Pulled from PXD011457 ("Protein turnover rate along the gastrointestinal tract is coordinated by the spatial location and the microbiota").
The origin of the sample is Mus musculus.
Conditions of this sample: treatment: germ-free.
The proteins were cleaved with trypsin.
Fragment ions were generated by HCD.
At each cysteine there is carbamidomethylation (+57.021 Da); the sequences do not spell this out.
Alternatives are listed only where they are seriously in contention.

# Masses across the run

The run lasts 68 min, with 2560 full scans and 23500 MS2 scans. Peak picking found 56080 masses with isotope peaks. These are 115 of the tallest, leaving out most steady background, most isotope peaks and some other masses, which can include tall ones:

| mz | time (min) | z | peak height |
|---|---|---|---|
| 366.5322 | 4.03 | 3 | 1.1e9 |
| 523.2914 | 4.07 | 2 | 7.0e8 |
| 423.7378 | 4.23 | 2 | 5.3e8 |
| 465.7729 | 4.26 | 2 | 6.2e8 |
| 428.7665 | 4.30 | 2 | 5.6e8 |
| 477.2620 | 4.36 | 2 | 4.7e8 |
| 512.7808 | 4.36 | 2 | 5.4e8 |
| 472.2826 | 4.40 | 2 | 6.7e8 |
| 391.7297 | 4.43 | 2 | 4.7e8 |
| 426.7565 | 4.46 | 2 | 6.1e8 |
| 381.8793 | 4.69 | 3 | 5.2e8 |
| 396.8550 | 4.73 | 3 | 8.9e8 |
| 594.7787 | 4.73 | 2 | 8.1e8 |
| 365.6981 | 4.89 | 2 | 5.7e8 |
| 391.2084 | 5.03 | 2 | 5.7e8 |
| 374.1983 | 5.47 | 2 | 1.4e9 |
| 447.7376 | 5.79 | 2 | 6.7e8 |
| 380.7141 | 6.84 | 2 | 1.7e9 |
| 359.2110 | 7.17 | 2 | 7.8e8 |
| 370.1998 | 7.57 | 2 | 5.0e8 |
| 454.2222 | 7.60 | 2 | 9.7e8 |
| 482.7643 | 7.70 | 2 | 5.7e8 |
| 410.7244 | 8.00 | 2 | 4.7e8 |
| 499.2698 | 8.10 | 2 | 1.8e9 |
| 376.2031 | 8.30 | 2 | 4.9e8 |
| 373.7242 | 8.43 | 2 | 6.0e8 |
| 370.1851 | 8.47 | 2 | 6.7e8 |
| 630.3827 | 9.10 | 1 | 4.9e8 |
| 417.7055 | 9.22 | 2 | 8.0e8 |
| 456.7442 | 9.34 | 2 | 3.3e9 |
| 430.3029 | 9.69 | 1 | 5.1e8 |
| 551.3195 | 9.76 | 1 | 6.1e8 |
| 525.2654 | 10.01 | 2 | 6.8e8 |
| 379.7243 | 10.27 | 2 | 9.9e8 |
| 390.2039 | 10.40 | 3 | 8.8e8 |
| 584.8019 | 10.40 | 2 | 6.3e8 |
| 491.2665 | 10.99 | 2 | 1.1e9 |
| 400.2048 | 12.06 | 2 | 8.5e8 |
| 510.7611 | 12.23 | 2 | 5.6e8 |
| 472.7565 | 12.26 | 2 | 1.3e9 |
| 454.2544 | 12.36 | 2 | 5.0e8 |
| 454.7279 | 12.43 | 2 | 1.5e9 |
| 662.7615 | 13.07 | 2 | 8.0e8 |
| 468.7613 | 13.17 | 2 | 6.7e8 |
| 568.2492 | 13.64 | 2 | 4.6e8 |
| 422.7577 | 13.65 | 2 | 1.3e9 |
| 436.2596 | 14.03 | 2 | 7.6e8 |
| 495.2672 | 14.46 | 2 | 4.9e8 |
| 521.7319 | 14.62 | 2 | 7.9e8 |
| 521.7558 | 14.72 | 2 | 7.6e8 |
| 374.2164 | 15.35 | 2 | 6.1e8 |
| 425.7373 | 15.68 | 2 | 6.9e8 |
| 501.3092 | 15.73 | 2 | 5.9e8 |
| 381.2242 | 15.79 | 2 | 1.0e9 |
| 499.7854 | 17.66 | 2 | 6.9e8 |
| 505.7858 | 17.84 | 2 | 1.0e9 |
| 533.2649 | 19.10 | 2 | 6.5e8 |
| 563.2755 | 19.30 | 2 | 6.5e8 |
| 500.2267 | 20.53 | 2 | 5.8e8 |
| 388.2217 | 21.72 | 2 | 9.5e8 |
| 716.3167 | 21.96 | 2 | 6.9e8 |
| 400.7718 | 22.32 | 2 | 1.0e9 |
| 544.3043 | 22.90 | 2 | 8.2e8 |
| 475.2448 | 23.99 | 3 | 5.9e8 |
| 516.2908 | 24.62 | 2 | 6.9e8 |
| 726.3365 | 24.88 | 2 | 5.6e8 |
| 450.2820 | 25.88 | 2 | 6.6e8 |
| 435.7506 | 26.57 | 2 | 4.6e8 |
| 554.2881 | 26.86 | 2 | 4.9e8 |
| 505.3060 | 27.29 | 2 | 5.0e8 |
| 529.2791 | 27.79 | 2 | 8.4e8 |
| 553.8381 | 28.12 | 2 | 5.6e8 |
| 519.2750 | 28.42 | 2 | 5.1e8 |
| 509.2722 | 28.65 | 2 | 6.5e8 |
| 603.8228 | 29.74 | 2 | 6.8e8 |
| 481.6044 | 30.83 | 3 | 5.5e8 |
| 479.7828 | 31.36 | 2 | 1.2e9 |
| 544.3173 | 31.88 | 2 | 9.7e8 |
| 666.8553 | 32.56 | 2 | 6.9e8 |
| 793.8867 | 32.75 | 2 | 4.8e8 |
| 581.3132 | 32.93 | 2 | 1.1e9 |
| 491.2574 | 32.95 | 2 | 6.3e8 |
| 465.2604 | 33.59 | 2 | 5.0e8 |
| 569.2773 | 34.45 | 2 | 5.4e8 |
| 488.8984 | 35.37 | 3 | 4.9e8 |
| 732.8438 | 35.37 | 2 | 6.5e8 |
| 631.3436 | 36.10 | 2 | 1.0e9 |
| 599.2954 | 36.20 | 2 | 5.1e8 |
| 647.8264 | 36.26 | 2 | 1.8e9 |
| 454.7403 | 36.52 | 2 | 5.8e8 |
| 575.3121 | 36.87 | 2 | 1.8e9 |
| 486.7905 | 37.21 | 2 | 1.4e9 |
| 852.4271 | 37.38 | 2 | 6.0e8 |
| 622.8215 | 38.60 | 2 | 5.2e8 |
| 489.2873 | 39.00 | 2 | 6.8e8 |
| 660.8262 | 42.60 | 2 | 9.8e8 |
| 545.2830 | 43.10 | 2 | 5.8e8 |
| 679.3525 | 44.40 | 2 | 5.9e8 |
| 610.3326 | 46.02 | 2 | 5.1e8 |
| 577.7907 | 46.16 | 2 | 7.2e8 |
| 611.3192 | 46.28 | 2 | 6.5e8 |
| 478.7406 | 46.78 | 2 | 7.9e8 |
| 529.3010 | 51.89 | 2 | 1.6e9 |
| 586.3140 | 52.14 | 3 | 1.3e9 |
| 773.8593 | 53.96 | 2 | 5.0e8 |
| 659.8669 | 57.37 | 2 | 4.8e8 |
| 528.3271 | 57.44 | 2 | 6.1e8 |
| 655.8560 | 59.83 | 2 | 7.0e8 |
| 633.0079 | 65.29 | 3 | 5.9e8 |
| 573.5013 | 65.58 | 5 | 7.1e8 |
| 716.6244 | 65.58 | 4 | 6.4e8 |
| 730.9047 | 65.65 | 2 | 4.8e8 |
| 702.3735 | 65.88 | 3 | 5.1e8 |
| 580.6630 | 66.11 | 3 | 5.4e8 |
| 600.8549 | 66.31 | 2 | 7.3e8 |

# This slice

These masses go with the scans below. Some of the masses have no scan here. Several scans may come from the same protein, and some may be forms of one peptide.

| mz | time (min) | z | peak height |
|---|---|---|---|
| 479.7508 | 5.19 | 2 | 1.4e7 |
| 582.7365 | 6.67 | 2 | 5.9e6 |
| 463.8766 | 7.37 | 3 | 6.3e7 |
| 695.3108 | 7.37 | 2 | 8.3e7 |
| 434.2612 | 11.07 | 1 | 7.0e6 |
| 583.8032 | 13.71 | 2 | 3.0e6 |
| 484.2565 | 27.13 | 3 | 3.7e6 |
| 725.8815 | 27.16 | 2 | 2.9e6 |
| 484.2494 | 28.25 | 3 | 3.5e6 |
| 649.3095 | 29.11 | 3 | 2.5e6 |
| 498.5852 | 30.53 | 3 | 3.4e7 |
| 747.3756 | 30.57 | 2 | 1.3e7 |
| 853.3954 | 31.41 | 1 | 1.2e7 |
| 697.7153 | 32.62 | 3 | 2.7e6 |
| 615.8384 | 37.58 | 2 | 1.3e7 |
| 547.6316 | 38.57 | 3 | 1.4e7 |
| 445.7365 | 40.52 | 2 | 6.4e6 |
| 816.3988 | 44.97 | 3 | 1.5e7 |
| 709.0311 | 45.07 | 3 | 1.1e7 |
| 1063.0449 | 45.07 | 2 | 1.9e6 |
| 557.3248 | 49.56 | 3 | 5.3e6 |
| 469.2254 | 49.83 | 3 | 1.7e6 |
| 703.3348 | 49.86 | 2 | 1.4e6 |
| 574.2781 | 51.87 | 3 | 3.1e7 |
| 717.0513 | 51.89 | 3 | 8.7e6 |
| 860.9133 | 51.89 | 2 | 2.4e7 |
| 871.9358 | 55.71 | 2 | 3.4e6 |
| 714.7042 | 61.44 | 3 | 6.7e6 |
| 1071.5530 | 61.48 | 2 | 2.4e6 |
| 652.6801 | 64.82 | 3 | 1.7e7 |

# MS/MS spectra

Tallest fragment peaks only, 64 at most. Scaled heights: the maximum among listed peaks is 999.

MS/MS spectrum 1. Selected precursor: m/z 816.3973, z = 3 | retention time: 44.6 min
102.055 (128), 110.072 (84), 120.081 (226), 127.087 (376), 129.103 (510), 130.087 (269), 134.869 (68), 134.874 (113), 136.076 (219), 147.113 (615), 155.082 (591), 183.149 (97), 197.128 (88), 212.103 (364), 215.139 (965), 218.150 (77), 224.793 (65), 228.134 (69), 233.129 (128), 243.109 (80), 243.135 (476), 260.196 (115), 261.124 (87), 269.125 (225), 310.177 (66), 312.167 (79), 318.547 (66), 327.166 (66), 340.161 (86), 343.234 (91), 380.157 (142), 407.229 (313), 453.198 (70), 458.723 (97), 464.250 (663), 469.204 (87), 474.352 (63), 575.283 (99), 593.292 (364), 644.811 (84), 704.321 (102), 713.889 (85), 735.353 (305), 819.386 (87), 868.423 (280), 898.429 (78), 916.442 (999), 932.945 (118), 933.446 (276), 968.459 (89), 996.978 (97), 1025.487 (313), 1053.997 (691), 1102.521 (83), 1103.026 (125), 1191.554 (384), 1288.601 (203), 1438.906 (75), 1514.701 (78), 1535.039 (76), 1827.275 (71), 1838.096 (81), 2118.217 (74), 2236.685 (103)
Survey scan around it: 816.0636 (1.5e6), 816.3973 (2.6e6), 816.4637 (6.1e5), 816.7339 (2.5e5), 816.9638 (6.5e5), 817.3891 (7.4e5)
Fragment matches:
y1 +K	147.113
y2 +Y	310.177
y3 +P	407.229
y4 +G	464.250
y5 +E	593.292
y7 +PE	819.386
y8 +P	916.442
y8 2+	458.723
y15 2+	868.423
y16 2+ +E	932.945
y17 2+ +A	968.459
y18 2+ +G	996.978
y19 2+ +G	1025.487
y20 2+ +G	1053.997
y21 2+ +P	1102.521
y21 3+	735.353
b2 +LE	243.135
y1-H2O	129.103
y1-NH3	130.087
y5-H2O	575.283
y6-H2O	704.321
y8-H2O	898.429
a2	215.139
PG-CO internal	127.087
PG internal	155.082
PGG internal	212.103
PY-CO internal	233.129
GGGA internal	243.109
PY internal	261.124
PGGG internal	269.125
PGGGA internal	340.161
PPEE internal	453.198
PGGGAE internal	469.204
immonium E	102.055
immonium Y	136.076
y16 2+ isotope	933.446
y21 2+ isotope	1103.026
Potential peptides:
1. LEPGGGAEAQAVRYMPPEEGPYK isolated at M+1 99%
Protein: Filamin-C (Flnc, Q8VHX6)

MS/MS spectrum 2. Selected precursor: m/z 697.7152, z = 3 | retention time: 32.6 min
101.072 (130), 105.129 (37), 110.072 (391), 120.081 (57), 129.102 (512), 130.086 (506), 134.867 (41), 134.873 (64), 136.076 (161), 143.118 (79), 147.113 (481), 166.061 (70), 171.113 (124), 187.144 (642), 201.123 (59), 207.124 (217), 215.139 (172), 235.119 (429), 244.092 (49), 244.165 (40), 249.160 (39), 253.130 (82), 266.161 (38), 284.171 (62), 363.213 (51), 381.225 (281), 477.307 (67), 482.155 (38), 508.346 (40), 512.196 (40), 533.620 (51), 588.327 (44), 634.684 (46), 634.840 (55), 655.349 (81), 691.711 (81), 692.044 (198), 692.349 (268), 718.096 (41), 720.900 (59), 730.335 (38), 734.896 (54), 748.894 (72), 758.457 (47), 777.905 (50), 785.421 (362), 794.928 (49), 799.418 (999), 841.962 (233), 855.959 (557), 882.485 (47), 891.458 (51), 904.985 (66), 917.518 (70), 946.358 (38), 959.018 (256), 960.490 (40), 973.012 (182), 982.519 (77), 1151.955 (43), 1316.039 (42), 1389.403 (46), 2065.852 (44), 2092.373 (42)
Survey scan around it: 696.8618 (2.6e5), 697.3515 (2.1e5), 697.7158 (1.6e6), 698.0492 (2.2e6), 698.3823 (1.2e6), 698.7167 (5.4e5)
Fragment matches:
y1 +K	147.113
y2 +H	284.171
y3 +P	381.225
b2 +TL	215.139
b12 2+	734.896
b13 2+ +E	799.418
b14 2+ +I	855.959
b16 2+ +PH	973.012
y1-H2O	129.102
y1-NH3	130.086
y2-H2O	266.161
y3-H2O	363.213
a2	187.144
precursor-H2O 3+	691.711
precursor-NH3 3+	692.044
PH-CO internal	207.124
PH internal	235.119
DQ internal	244.092
immonium Q	101.072
immonium H	110.072
Potential peptides:
1. TLDQIRTIERNQEIPHK 90%
Protein: Serine/threonine-protein phosphatase 6 catalytic subunit (Ppp6c, Q9CQR6)

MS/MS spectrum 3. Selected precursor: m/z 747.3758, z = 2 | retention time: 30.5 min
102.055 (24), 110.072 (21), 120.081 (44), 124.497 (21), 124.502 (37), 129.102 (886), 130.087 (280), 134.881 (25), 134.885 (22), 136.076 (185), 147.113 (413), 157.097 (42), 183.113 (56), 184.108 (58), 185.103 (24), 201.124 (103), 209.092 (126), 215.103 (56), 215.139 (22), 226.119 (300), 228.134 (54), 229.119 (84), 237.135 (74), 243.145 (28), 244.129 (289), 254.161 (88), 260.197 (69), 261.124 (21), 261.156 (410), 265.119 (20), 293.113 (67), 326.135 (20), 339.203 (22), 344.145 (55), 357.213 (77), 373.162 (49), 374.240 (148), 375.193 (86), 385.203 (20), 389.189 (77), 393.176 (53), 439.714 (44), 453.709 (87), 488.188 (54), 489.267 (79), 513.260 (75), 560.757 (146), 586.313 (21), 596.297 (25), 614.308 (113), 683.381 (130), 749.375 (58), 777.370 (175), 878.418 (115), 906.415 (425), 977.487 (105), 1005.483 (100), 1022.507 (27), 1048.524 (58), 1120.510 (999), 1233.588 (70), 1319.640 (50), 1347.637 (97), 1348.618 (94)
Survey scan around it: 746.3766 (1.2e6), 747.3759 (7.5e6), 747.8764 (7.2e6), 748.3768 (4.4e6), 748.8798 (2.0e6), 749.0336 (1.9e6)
Fragment matches:
y1 +K	147.113
y2 +N	261.156
y3 +L	374.240
y4 +D	489.267
b2 +PR	254.161
b3 +M	385.203
b4 +Q	513.260
b5 +T	614.308
b6 +Y	777.370
b6 2+	389.189
b7 +E	906.415
b7 2+	453.709
b8 +V	1005.483
b9 +D	1120.510
b9 2+	560.757
b10 +L	1233.588
b11 +N	1347.637
y1-H2O	129.102
y1-NH3	130.087
y2-H2O	243.145
y2-NH3	244.129
b2-NH3	237.135
b5-H2O	596.297
a5	586.313
a6	749.375
a7	878.418
a8	977.487
a11	1319.640
EV-CO internal	201.124
VD internal	215.103
LN internal	228.134
EV internal	229.119
TY internal	265.119
YE internal	293.113
EVD-H2O internal	326.135
EVD internal	344.145
QTY internal	393.176
immonium E	102.055
immonium Y	136.076
Potential peptides:
1. PRMQTYEVDLNK 99%
Protein: Succinate dehydrogenase [ubiquinone] iron-sulfur subunit, mitochondrial (Sdhb, Q9CQA3)

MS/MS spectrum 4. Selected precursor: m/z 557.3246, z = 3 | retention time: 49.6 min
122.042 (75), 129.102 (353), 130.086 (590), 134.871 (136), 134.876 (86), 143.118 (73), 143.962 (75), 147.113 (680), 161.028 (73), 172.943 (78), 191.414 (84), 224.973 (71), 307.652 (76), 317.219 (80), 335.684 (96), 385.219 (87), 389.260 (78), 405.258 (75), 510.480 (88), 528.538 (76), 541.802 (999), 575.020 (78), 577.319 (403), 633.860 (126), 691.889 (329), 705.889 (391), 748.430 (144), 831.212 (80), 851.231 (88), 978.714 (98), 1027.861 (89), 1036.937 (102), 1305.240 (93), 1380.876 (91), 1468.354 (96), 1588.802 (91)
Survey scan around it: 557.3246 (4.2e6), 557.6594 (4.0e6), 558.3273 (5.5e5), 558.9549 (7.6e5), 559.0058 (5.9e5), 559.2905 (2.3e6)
Fragment matches:
y1 +K	147.113
y3 +GL	317.219
b3 +REV	385.219
b5 2+ +ER	335.684
b9 2+	541.802
b10 2+ +A	577.319
b11 2+ +L	633.860
b13 2+ +SG	705.889
y1-H2O	129.102
y1-NH3	130.086
y14-H2O 2+	748.430
Potential peptides:
1. REVERVVVDALSGLK 99%
Protein: Creatine kinase U-type, mitochondrial (Ckmt1, P30275)

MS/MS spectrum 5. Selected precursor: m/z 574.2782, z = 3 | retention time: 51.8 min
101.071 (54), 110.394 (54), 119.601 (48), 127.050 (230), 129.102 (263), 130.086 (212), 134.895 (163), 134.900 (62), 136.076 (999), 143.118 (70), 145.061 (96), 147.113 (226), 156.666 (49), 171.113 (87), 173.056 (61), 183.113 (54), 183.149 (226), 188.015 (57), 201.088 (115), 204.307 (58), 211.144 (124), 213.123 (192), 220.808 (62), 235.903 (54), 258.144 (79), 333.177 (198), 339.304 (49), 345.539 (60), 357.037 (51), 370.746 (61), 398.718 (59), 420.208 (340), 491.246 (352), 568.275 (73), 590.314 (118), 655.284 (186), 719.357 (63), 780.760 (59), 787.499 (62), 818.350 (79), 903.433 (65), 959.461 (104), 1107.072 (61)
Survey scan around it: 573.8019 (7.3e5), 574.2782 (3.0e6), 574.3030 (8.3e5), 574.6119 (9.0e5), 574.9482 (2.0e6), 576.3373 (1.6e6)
Fragment matches:
y1 +K	147.113
y3 +GE	333.177
y4 +S	420.208
y5 +A	491.246
y6 +V	590.314
y7 +E	719.357
b2 +GD	173.056
b5 +YYR	655.284
b6 +Y	818.350
y1-H2O	129.102
y1-NH3	130.086
y2-H2O	258.144
a2	145.061
precursor-H2O 3+	568.275
VA-CO internal	143.118
VA internal	171.113
AE internal	201.088
immonium Y	136.076
Potential peptides:
1. GDYYRYLAEVASGEK 99%
Protein: 14-3-3 protein eta (Ywhah, P68510)

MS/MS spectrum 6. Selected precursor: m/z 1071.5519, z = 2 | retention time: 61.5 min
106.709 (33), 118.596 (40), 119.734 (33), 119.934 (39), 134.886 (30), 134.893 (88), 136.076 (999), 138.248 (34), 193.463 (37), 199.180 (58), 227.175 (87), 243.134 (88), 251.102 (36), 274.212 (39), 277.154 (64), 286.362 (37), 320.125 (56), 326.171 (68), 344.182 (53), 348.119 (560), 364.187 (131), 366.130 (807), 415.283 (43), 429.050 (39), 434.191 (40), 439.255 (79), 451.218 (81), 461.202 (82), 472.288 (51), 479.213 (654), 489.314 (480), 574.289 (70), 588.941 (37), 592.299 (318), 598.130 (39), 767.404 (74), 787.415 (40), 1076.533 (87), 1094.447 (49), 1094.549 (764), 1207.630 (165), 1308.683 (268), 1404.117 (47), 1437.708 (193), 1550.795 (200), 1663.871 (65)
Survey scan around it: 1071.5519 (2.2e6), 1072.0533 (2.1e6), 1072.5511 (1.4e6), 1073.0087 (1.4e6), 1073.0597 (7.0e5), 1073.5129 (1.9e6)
Fragment matches:
y4	489.314
y6 +YD	767.404
y9 +PTE	1094.549
y10 +L	1207.630
y11 +T	1308.683
y12 +E	1437.708
y13 +L	1550.795
y14 +I	1663.871
b3 +DSY	366.130
b4 +L	479.213
b5 +I	592.299
y4-NH3	472.288
y9-H2O	1076.533
b3-H2O	348.119
b4-H2O	461.202
b5-H2O	574.289
a4	451.218
LI-CO internal	199.180
LI internal	227.175
LE internal	243.134
SY internal	251.102
YL internal	277.154
LET-H2O internal	326.171
LET internal	344.182
SYL internal	364.187
immonium Y	136.076
Potential peptides:
1. DSYLILETLPTEYDSRVK 99%
Protein: 26S proteasome regulatory subunit 6A (Psmc3, O88685)

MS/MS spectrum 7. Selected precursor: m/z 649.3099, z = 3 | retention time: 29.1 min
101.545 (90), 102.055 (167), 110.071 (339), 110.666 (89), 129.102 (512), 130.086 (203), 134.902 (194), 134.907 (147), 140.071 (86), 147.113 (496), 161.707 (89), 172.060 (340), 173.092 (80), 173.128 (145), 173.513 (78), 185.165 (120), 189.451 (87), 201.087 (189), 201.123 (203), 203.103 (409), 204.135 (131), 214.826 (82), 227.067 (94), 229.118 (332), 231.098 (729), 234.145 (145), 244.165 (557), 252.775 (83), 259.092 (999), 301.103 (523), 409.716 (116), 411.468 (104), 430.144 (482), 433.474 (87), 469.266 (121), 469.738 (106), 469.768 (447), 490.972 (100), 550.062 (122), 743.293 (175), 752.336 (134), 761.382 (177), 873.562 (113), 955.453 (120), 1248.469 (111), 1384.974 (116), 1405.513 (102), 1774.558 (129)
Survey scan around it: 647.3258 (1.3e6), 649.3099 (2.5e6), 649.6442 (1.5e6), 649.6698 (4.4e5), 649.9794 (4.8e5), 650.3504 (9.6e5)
Fragment matches:
y1 +K	147.113
y2 +P	244.165
y6	761.382
y13 2+	752.336
b2 +TE	231.098
y1-H2O	129.102
y1-NH3	130.086
a2	203.103
immonium E	102.055
Potential peptides:
1. TEIVPDRDGSDPYQEPK 90%
Protein: Ethanolamine-phosphate cytidylyltransferase (Pcyt2, Q922E4)

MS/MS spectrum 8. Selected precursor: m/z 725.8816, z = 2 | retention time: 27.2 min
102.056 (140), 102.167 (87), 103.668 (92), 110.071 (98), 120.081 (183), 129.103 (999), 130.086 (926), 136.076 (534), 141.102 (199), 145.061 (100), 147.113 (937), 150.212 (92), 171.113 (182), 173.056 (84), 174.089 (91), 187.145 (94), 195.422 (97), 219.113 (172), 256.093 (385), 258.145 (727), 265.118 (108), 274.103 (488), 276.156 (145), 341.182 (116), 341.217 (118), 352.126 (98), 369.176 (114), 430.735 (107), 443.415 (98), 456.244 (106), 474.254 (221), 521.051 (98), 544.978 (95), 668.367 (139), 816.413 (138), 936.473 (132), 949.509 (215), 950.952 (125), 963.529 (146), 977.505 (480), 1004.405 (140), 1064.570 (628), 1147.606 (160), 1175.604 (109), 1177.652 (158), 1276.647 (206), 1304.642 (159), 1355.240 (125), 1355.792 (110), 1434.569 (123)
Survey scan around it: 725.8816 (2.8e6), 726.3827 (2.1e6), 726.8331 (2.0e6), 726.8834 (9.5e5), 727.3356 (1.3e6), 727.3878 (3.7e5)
Fragment matches:
y1 +K	147.113
y2 +E	276.156
y4 +PT	474.254
y8	963.529
y9 +T	1064.570
y10 +I	1177.652
y12 2+ +GT	668.367
b2 +DG	173.056
b3 +T	274.103
b9	977.505
b11 +PT	1175.604
b12 +E	1304.642
y1-H2O	129.103
y1-NH3	130.086
y2-H2O	258.145
y4-H2O	456.244
b3-H2O	256.093
b4-H2O	369.176
a2	145.061
a9	949.509
a11	1147.606
a12	1276.647
immonium E	102.056
immonium Y	136.076
Potential peptides:
1. DGTITVRYAPTEK 99%
Protein: Filamin-C (Flnc, Q8VHX6)

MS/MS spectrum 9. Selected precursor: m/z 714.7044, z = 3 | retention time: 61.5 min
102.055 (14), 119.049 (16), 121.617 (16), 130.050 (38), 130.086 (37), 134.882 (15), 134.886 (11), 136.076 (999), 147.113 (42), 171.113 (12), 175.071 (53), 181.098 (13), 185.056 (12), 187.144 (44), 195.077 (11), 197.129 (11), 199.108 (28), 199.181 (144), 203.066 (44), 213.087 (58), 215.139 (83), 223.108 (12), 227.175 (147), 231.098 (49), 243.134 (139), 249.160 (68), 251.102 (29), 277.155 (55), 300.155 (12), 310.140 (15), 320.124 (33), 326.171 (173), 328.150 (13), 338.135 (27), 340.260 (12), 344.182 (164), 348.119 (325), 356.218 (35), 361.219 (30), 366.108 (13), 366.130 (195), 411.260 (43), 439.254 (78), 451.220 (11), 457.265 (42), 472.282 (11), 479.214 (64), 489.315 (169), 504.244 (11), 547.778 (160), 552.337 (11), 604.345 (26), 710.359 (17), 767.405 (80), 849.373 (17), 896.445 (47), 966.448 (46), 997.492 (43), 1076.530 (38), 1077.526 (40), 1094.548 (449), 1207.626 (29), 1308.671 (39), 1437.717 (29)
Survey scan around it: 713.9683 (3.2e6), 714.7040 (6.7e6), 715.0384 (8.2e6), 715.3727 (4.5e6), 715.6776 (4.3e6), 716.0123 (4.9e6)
Same neutral mass as scan 6, in a different charge state and at about the same time. Shared peaks include scan 6's b3, b4, y4, y6, y9, y10, y11 and y12.
Fragment matches:
y1 +K	147.113
y4 +SRV	489.315
y5 +D	604.345
y6 +Y	767.405
y7 +E	896.445
y8 +T	997.492
y9 +P	1094.548
y9 2+	547.778
y10 +L	1207.626
y11 +T	1308.671
y12 +E	1437.717
b2 +DS	203.066
b3 +Y	366.130
b4 +L	479.214
y1-NH3	130.086
y9-H2O	1076.530
y9-NH3	1077.526
y12-H2O 2+	710.359
b2-H2O	185.056
b3-H2O	348.119
a2	175.071
a3	338.135
a4	451.220
PT-CO internal	171.113
PT-H2O internal	181.098
TL-CO internal	187.144
TL-H2O internal	197.129
PT internal	199.108
LI-CO internal	199.181
ET-H2O internal	213.087
TL internal	215.139
SY-CO internal	223.108
LI internal	227.175
ET internal	231.098
LE internal	243.134
YL-CO internal	249.160
SY internal	251.102
YL internal	277.155
PTE-H2O internal	310.140
LET-H2O internal	326.171
PTE internal	328.150
LIL internal	340.260
LET internal	344.182
ILE internal	356.218
ILET internal	457.265
immonium E	102.055
immonium Y	136.076
Potential peptides:
1. DSYLILETLPTEYDSRVK 99%
Protein: 26S proteasome regulatory subunit 6A (Psmc3, O88685)

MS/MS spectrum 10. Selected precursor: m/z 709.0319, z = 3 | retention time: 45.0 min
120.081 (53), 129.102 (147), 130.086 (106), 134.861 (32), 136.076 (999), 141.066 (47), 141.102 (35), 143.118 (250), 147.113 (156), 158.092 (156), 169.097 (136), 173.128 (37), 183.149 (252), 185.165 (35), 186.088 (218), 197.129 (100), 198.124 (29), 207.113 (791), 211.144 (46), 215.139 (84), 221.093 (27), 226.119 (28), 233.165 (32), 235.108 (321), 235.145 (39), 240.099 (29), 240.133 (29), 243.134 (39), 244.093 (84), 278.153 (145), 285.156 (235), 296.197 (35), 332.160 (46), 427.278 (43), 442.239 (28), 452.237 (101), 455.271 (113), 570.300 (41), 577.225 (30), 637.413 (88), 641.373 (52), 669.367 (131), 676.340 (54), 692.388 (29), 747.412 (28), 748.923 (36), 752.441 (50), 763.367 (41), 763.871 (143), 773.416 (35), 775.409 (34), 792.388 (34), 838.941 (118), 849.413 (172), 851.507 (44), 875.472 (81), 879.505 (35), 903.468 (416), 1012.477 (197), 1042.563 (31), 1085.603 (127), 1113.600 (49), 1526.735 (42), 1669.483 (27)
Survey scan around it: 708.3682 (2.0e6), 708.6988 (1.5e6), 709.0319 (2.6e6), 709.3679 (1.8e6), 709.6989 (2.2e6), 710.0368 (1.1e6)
Fragment matches:
y1 +K	147.113
y2 +M	278.153
y7	792.388
y8 +G	849.413
y9 +Y	1012.477
y15 2+	838.941
b2 +AY	235.108
b6	676.340
b7 +V	775.409
b8 +Q	903.468
b8 2+	452.237
b10 +PI	1113.600
y1-H2O	129.102
y1-NH3	130.086
a2	207.113
a7	747.412
a8	875.472
a10	1085.603
PI-CO internal	183.149
QP-CO internal	198.124
PI internal	211.144
EI-CO internal	215.139
YG internal	221.093
QP internal	226.119
EI internal	243.134
NE internal	244.093
VDAR internal	442.239
ARVQ internal	455.271
immonium Y	136.076
Potential peptides:
1. AYVDARVQPIYGGTNEIMK 99%
Protein: Long-chain specific acyl-CoA dehydrogenase, mitochondrial (Acadl, P51174)

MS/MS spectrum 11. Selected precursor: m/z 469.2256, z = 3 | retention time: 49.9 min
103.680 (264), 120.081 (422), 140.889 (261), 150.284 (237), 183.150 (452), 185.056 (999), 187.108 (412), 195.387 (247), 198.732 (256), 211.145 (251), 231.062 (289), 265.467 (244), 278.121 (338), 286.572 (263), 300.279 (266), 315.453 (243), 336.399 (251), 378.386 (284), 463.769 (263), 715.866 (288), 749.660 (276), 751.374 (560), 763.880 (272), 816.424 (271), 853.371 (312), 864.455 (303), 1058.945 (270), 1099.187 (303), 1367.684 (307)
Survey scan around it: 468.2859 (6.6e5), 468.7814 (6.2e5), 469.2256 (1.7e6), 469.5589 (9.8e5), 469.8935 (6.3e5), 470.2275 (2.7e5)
Fragment matches:
y5	751.374
y6 +L	864.455
b2 +DD	231.062
Potential peptides:
1. DDDVPLMWRMK 90%
Protein: Bifunctional 3'-phosphoadenosine 5'-phosphosulfate synthase 1 (Papss1, Q60967)

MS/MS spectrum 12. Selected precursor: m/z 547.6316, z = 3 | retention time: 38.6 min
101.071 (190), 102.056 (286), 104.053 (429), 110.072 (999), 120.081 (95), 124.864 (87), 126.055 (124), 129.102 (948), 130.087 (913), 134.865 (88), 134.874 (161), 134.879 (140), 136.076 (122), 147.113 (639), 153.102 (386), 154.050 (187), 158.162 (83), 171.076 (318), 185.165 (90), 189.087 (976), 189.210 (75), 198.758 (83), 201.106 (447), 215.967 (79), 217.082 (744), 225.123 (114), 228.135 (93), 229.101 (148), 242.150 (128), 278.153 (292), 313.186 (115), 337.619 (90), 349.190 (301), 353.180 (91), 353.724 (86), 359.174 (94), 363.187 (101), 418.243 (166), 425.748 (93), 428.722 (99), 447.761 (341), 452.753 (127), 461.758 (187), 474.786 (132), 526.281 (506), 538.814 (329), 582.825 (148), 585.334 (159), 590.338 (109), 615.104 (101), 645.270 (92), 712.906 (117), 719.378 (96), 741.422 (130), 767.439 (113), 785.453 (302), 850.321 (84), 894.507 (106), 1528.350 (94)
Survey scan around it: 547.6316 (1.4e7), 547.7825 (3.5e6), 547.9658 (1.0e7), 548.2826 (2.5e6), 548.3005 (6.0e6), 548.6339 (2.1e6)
Fragment matches:
y1 +K	147.113
y2 +M	278.153
y3 +A	349.190
y5 +LQ	590.338
y6 +E	719.378
y7 2+ +H	428.722
y12 2+	712.906
b2 +SE	217.082
b5 +VLR	585.334
b7 +VT	785.453
b8 2+ +H	461.758
b9 2+ +E	526.281
b10 2+ +L	582.825
y1-H2O	129.102
y1-NH3	130.087
b7-H2O	767.439
b8-H2O 2+	452.753
a2	189.087
LQ internal	242.150
LQA internal	313.186
immonium Q	101.071
immonium E	102.056
immonium M	104.053
immonium H	110.072
Potential peptides:
1. SEVLRVTHELQAMK 99%
Protein: 26S proteasome regulatory subunit 6A (Psmc3, O88685)

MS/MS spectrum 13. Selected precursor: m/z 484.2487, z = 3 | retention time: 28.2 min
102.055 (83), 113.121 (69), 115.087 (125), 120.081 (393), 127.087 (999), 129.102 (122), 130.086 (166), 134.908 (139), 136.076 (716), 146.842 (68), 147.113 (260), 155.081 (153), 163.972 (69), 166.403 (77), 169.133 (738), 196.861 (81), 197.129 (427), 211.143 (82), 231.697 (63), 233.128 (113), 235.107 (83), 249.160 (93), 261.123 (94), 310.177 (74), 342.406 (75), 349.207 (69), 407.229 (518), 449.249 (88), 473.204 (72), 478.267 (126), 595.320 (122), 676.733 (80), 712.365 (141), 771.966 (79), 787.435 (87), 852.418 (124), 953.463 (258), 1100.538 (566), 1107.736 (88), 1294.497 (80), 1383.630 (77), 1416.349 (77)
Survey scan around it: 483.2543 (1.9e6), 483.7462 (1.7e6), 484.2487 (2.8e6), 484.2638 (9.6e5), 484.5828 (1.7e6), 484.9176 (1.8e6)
Fragment matches:
y1 +K	147.113
y2 +Y	310.177
y4 +ER	595.320
y6 +QE	852.418
y7 +T	953.463
y8 +F	1100.538
b2 +GP	155.081
y1-H2O	129.102
y1-NH3	130.086
y3-NH3	449.249
a2	127.087
PV-CO internal	169.133
PV internal	197.129
immonium E	102.055
immonium F	120.081
immonium Y	136.076
Potential peptides:
1. GPPVFTQEERYK 99%
Protein: Ethanolamine-phosphate cytidylyltransferase (Pcyt2, Q922E4)

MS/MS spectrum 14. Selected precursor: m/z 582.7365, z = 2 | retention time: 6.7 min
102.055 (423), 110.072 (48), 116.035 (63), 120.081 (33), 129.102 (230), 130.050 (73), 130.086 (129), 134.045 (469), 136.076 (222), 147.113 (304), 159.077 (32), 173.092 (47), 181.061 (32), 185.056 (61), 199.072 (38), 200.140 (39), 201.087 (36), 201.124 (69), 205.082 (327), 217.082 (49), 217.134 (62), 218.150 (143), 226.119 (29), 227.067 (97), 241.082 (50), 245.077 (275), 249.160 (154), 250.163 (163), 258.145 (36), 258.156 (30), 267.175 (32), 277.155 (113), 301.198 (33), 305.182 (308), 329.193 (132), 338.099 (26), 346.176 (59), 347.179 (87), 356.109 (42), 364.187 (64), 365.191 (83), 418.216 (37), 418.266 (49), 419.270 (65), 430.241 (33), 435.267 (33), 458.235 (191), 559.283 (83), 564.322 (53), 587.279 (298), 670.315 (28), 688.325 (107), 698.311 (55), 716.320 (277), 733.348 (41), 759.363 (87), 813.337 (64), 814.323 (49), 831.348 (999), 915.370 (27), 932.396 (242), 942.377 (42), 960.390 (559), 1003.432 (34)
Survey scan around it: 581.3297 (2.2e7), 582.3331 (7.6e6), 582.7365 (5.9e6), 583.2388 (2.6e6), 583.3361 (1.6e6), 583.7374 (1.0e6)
Fragment matches:
y1 +D	134.045
y2 +A	205.082
b2 +RT	258.156
b3 +A	329.193
b4 +E	458.235
b5 +E	587.279
b6 +E	716.320
b7 +D	831.348
b8 +E	960.390
y1-H2O	116.035
b6-H2O	698.311
b7-H2O	813.337
b7-NH3	814.323
b8-H2O	942.377
a3	301.198
a4	430.241
a5	559.283
a6	688.325
a8	932.396
TA internal	173.092
AE internal	201.087
ED-CO internal	217.082
ED-H2O internal	227.067
ED internal	245.077
immonium E	102.055
Potential peptides:
1. RTAEEEDEAD 99%
Protein: Ptms protein (Ptms, Q66JR8)

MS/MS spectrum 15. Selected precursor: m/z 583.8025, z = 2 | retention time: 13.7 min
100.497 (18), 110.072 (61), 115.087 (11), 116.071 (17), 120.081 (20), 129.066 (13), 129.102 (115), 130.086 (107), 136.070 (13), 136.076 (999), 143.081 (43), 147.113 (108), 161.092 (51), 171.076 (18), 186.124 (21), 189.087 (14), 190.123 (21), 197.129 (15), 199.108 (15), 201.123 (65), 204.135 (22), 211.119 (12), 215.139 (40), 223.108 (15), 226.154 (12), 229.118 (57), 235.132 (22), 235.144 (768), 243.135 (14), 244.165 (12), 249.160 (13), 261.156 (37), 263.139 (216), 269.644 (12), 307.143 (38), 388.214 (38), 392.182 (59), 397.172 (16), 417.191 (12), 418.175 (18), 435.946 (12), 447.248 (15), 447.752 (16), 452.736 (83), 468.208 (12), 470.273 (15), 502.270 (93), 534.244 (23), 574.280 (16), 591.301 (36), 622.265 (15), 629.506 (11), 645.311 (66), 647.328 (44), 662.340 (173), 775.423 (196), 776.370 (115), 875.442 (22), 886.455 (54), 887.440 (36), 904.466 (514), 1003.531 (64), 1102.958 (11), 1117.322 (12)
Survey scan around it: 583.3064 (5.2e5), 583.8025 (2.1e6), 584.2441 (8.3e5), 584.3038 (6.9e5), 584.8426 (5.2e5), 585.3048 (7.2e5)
Fragment matches:
y1 +K	147.113
y2 +C	307.143
y4 +RQ	591.301
y5 +A	662.340
y6 +I	775.423
y6 2+	388.214
y7 +E	904.466
y7 2+	452.736
y8 +V	1003.531
y8 2+	502.270
b2 +YV	263.139
b3 +E	392.182
y1-H2O	129.102
y1-NH3	130.086
y3-H2O	417.191
y3-NH3	418.175
y4-NH3	574.280
y5-NH3	645.311
y7-H2O	886.455
y7-NH3	887.440
a2	235.144
VE-CO internal	201.123
EI-CO internal	215.139
VE internal	229.118
EI internal	243.135
EIAR internal	470.273
immonium Y	136.076
Potential peptides:
1. YVEIARQCK 99%
Protein: Serine/threonine-protein phosphatase 6 catalytic subunit (Ppp6c, Q9CQR6)

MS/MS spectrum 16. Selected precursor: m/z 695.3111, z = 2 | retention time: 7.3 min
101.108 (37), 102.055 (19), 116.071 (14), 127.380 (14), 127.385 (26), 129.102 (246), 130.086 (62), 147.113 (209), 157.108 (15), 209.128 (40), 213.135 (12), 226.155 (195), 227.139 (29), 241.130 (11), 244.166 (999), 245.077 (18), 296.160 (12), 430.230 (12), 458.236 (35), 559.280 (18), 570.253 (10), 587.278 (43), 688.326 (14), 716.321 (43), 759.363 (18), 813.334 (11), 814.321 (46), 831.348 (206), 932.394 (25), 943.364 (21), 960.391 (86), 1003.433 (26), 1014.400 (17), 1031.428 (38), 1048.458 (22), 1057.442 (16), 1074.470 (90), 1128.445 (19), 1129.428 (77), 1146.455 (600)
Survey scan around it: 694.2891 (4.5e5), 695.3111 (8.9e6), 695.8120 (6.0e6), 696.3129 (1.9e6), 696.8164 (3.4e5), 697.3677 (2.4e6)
Compared with scan 14, the neutral mass is about 225.15 Da heavier. The peaks in common include that scan's b4, b5, b6, b7 and b8. Shifted by that mass: scan 14's y2 to 430.230 (y4 here).
Fragment matches:
y1 +K	147.113
y2 +P	244.166
y4 +AD	430.230
b4	458.236
b5 +E	587.278
b6 +E	716.321
b7 +D	831.348
b8 +E	960.391
b9 +A	1031.428
b10 +D	1146.455
y1-H2O	129.102
y1-NH3	130.086
y2-H2O	226.155
y2-NH3	227.139
b2-NH3	241.130
b5-NH3	570.253
b7-H2O	813.334
b7-NH3	814.321
b8-NH3	943.364
b9-NH3	1014.400
b10-H2O	1128.445
b10-NH3	1129.428
a5	559.280
a6	688.326
a8	932.394
a9	1003.433
ED internal	245.077
immonium K	101.108
immonium E	102.055
Potential peptides:
1. RTAEEEDEADPK 99%
Protein: Ptms protein (Ptms, Q66JR8)

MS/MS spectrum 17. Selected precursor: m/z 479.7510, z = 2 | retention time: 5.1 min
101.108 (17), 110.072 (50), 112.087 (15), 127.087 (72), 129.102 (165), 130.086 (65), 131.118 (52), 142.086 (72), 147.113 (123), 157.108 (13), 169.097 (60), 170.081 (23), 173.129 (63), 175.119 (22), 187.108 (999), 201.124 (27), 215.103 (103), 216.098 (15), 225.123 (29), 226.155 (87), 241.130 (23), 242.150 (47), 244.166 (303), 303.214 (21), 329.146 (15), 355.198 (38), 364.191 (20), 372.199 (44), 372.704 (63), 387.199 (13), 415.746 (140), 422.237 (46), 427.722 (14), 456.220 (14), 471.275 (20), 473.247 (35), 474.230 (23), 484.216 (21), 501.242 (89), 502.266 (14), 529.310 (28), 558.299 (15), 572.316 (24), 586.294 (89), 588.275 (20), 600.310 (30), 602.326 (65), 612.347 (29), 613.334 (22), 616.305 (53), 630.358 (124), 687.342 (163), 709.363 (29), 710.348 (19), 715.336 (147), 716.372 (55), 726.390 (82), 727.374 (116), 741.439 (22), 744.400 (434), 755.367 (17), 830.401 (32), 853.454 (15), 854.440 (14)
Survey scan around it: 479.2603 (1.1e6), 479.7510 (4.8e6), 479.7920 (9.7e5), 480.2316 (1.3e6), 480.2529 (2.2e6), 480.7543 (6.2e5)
Fragment matches:
y1 +K	147.113
y2 +P	244.166
y4 +RE	529.310
y5 +T	630.358
y6 +N	744.400
y6 2+	372.704
y7 2+ +V	422.237
b2 +DV	215.103
b3 +N	329.146
b5 +TR	586.294
b6 +E	715.336
y1-H2O	129.102
y1-NH3	130.086
y2-H2O	226.155
y3-H2O	355.198
y5-H2O	612.347
y5-NH3	613.334
y6-H2O	726.390
y6-NH3	727.374
y6-NH3 2+	364.191
a2	187.108
a5	558.299
a6	687.342
NT internal	216.098
NTR internal	372.199
TRE internal	387.199
NTRE internal	501.242
immonium K	101.108
immonium R-NH3	112.087
Potential peptides:
1. DVNTREPK 99%
Protein: Serine/threonine-protein phosphatase 6 catalytic subunit (Ppp6c, Q9CQR6)

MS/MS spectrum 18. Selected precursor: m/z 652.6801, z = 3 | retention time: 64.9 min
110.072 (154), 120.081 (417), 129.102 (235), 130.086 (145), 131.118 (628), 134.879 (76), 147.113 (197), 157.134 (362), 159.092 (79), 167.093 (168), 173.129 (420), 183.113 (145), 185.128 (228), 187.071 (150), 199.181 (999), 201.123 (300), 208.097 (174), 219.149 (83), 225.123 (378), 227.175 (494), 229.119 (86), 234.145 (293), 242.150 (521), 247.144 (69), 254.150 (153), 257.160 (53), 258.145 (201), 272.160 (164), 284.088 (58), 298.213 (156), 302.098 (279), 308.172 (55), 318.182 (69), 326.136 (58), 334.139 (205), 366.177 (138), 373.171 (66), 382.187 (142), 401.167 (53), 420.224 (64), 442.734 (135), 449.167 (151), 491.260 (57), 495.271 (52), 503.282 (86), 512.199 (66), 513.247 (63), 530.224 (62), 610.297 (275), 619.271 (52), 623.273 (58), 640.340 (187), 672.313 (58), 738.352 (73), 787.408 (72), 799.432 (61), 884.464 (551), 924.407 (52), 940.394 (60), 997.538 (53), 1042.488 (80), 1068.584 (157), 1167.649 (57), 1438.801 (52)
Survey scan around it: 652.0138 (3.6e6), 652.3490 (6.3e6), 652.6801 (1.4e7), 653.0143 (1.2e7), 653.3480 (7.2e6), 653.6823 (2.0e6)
Fragment matches: nothing assigned
Potential peptides: no confident match

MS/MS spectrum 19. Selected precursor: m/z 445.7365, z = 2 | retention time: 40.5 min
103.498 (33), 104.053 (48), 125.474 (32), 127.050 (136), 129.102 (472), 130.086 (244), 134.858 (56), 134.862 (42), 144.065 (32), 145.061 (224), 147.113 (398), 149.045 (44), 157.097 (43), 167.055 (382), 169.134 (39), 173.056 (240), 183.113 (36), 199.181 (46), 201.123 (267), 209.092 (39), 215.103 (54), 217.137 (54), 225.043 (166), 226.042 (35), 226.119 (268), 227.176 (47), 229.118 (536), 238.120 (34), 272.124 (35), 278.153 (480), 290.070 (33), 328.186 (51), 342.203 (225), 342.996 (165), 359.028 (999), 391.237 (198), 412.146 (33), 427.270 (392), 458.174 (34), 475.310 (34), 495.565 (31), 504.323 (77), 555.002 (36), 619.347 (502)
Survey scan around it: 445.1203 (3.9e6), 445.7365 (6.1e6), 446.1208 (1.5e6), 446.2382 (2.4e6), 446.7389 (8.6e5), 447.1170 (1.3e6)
Fragment matches: nothing assigned
Potential peptides: no peptide assigned

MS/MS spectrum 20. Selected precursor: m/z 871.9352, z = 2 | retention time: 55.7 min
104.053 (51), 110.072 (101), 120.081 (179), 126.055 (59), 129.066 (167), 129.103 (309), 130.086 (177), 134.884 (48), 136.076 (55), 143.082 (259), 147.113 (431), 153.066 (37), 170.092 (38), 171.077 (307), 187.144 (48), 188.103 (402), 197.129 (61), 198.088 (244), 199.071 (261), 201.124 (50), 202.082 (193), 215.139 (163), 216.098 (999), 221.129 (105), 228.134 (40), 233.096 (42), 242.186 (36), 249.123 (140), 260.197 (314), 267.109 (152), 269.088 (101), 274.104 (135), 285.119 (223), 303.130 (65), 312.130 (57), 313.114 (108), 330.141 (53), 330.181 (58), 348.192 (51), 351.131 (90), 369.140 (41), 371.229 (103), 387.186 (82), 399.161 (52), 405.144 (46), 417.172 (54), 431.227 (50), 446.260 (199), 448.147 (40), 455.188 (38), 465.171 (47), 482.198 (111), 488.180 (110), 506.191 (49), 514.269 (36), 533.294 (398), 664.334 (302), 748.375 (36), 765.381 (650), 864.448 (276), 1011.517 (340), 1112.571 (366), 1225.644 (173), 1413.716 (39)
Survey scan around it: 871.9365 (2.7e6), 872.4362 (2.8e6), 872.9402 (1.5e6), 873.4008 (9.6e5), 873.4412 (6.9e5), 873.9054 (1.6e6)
Fragment matches:
y1 +K	147.113
y2 +L	260.197
y4 +GE	446.260
y5 +S	533.294
y6 +M	664.334
y7 +T	765.381
y8 +V	864.448
y9 +F	1011.517
y10 +T	1112.571
y11 +L	1225.644
b2 +NT	216.098
b3 +N	330.141
b4 +S	417.172
y1-H2O	129.103
y1-NH3	130.086
y2-H2O	242.186
y3-H2O	371.229
b2-H2O	198.088
b2-NH3	199.071
b3-H2O	312.130
b3-NH3	313.114
b4-H2O	399.161
a2	188.103
TL-CO internal	187.144
TL-H2O internal	197.129
VT internal	201.124
NS internal	202.082
TL internal	215.139
TF-CO internal	221.129
TM internal	233.096
TF internal	249.123
SGE internal	274.104
TNS-H2O internal	285.119
TNS internal	303.130
TFV-H2O internal	330.181
TFV internal	348.192
SGEL internal	387.186
MSGE internal	405.144
immonium M	104.053
immonium F	120.081
Potential peptides:
1. NTNSTLTFVTMSGELK 99%
Protein: Phenazine biosynthesis-like domain-containing protein 2 (Pbld2, Q9CXN7)

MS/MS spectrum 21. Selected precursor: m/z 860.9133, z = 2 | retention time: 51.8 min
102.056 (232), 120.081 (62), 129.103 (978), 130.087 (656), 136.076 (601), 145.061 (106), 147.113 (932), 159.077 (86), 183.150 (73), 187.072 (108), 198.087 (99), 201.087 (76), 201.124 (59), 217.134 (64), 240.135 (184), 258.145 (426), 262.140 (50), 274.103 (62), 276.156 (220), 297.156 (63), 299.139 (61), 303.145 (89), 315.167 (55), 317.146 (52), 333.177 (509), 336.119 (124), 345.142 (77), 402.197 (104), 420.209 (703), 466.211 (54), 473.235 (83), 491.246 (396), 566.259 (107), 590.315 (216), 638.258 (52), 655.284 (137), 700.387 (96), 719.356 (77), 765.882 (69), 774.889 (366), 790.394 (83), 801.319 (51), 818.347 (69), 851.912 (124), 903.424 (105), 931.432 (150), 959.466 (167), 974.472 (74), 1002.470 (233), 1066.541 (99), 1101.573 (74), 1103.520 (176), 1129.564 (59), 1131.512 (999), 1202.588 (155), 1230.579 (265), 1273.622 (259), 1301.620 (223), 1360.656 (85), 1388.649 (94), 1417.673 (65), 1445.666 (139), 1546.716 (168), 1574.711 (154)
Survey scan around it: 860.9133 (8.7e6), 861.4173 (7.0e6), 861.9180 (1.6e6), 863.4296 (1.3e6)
The same neutral mass as scan 5, in a different charge state and at about the same time. The peaks in common include scan 5's b5, b6, y1, y3, y4, y5, y6 and y7.
Fragment matches:
y1 +K	147.113
y2 +E	276.156
y3 +G	333.177
y4 +S	420.209
y5 +A	491.246
y6 +V	590.315
y7 +E	719.356
y8 +A	790.394
y10 +YL	1066.541
y13 2+ +YYR	774.889
b3 +GDY	336.119
b5 +YR	655.284
b6 +Y	818.347
b7 +L	931.432
b8 +A	1002.470
b9 +E	1131.512
b9 2+	566.259
b10 +V	1230.579
b11 +A	1301.620
b12 +S	1388.649
b13 +G	1445.666
b14 +E	1574.711
y1-H2O	129.103
y1-NH3	130.087
y2-H2O	258.145
y3-H2O	315.167
y4-H2O	402.197
y5-H2O	473.235
y13-H2O 2+	765.882
b5-NH3	638.258
b6-NH3	801.319
a2	145.061
a8	974.472
a9	1103.520
a10	1202.588
a11	1273.622
a12	1360.656
a13	1417.673
a14	1546.716
precursor-H2O 2+	851.912
AS internal	159.077
GE internal	187.072
AE internal	201.087
SGE internal	274.103
ASGE internal	345.142
immonium E	102.056
immonium Y	136.076
Potential peptides:
1. GDYYRYLAEVASGEK 99%
Protein: 14-3-3 protein eta (Ywhah, P68510)

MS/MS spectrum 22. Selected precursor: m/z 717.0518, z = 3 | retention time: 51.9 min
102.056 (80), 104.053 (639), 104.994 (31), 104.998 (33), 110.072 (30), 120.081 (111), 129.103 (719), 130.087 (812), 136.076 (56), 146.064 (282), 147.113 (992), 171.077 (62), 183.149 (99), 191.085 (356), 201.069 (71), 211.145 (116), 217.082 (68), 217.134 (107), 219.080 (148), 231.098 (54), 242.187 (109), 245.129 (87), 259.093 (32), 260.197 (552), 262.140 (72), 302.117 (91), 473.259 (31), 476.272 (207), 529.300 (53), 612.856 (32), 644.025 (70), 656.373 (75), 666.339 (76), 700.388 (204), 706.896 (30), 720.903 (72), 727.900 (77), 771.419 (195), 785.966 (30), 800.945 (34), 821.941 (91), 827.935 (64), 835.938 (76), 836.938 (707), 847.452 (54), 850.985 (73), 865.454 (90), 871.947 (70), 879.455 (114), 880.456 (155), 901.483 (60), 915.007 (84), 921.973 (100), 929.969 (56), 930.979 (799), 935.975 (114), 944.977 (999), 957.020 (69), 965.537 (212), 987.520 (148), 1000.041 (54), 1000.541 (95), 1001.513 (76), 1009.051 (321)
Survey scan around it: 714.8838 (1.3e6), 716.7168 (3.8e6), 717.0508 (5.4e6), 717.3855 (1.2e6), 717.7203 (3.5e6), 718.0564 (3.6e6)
Fragment matches:
y1 +K	147.113
y2 +I	260.197
y4 +SE	476.272
y13 2+	785.966
y15 2+ +EE	915.007
y16 2+ +T	965.537
y16 3+	644.025
y17 2+ +S	1009.051
b2 +MS	219.080
b11 2+	666.339
b14 2+ +LLD	836.938
b15 2+ +S	880.456
b16 2+ +E	944.977
b17 2+ +I	1001.513
y1-H2O	129.103
y1-NH3	130.087
y2-H2O	242.187
y9-NH3 2+	529.300
y16-NH3 2+	957.020
y17-H2O 2+	1000.041
y17-NH3 2+	1000.541
b2-H2O	201.069
b3-H2O	302.117
b14-H2O 2+	827.935
b15-NH3 2+	871.947
b16-H2O 2+	935.975
a2	191.085
SE internal	217.082
TE internal	231.098
EE internal	259.093
immonium E	102.056
immonium M	104.053
Potential peptides:
1. MSTEEIVQRTRLLDSEIK isolated at M+1 99%
Protein: 26S proteasome regulatory subunit 6A (Psmc3, O88685)

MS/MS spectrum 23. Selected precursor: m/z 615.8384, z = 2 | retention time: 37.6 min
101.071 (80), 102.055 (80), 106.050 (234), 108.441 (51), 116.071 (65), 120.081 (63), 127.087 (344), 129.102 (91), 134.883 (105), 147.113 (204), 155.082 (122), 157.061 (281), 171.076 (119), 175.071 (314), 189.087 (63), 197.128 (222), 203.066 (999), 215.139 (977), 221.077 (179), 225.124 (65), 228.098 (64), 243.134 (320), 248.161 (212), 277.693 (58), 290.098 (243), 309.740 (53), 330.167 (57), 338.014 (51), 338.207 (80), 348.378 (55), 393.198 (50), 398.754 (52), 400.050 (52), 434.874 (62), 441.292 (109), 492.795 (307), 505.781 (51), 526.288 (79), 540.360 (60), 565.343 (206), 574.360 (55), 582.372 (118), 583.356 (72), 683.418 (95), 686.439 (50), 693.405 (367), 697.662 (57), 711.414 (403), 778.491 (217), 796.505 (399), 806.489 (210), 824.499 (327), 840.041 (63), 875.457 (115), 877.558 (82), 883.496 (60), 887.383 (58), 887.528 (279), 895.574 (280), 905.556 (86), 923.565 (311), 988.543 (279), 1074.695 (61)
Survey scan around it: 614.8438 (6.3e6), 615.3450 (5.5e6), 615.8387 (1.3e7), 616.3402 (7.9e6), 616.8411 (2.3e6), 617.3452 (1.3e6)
Fragment matches:
y1 +S	106.050
y2 +D	221.077
y8	875.457
y9 +I	988.543
b2 +EL	243.134
b5 +IAR	583.356
b6 +Q	711.414
b7 +I	824.499
b8 +V	923.565
y2-H2O	203.066
y3-H2O	290.098
b2-H2O	225.124
b3-H2O	338.207
b5-H2O	565.343
b6-H2O	693.405
b7-H2O	806.489
b8-H2O	905.556
a1	102.055
a2	215.139
a6	683.418
a7	796.505
a8	895.574
immonium Q	101.071
Potential peptides:
1. ELIARQIVSDS 99%
Protein: Long-chain specific acyl-CoA dehydrogenase, mitochondrial (Acadl, P51174)

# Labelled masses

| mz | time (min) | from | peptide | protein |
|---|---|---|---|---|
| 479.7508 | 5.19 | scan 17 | DVNTREPK | Ppp6c |
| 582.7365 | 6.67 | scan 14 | RTAEEEDEAD | Ptms |
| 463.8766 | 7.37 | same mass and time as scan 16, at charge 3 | RTAEEEDEADPK | Ptms |
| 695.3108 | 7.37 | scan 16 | RTAEEEDEADPK | Ptms |
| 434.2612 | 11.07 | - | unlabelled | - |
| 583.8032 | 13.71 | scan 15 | YVEIARQCK | Ppp6c |
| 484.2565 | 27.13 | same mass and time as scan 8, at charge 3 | DGTITVRYAPTEK | Flnc |
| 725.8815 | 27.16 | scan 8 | DGTITVRYAPTEK | Flnc |
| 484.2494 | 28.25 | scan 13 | GPPVFTQEERYK | Pcyt2 |
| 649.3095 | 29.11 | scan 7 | TEIVPDRDGSDPYQEPK | Pcyt2 |
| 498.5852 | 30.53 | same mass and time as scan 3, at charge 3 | PRMQTYEVDLNK | Sdhb |
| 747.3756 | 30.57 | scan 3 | PRMQTYEVDLNK | Sdhb |
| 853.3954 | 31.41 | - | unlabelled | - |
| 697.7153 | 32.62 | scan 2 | TLDQIRTIERNQEIPHK | Ppp6c |
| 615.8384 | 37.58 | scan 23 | ELIARQIVSDS | Acadl |
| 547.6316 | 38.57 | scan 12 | SEVLRVTHELQAMK | Psmc3 |
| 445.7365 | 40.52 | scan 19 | unlabelled | - |
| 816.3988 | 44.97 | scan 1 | LEPGGGAEAQAVRYMPPEEGPYK isolated at M+1 | Flnc |
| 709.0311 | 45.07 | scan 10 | AYVDARVQPIYGGTNEIMK | Acadl |
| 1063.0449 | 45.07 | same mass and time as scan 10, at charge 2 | AYVDARVQPIYGGTNEIMK | Acadl |
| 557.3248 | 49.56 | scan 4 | REVERVVVDALSGLK | Ckmt1 |
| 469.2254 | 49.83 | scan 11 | DDDVPLMWRMK | Papss1 |
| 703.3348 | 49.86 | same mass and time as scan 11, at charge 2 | DDDVPLMWRMK | Papss1 |
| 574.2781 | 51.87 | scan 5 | GDYYRYLAEVASGEK | Ywhah |
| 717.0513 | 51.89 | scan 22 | MSTEEIVQRTRLLDSEIK isolated at M+1 | Psmc3 |
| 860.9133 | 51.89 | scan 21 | GDYYRYLAEVASGEK | Ywhah |
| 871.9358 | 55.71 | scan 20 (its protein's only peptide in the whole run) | NTNSTLTFVTMSGELK | Pbld2 (rests on one peptide) |
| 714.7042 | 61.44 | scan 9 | DSYLILETLPTEYDSRVK | Psmc3 |
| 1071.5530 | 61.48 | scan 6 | DSYLILETLPTEYDSRVK | Psmc3 |
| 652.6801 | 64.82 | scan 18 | unlabelled | - |

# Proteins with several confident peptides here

- Scans 1 and 8: 2 peptides of Filamin-C (Flnc, Q8VHX6). These scans cover residues 1016-1038 and 1820-1832 of its 2726 residues.
- Scans 2, 15 and 17: 3 peptides of Serine/threonine-protein phosphatase 6 catalytic subunit (Ppp6c, Q9CQR6). These scans cover residues 9-17, 172-188 and 276-283 of its 305 residues.
- Scans 6, 9, 12 and 22: 3 peptides of 26S proteasome regulatory subunit 6A (Psmc3, O88685). These scans cover residues 39-56, 60-73 and 159-176 of its 442 residues.
- Scans 7 and 13: 2 peptides of Ethanolamine-phosphate cytidylyltransferase (Pcyt2, Q922E4). These scans cover residues 67-78 and 328-344 of its 404 residues.
- Scans 10 and 23: 2 peptides of Long-chain specific acyl-CoA dehydrogenase, mitochondrial (Acadl, P51174). These scans cover residues 401-430 of its 430 residues.
- Scans 14 and 16: 2 peptides of Ptms protein (Ptms, Q66JR8). These scans cover residues 190-201 of its 211 residues.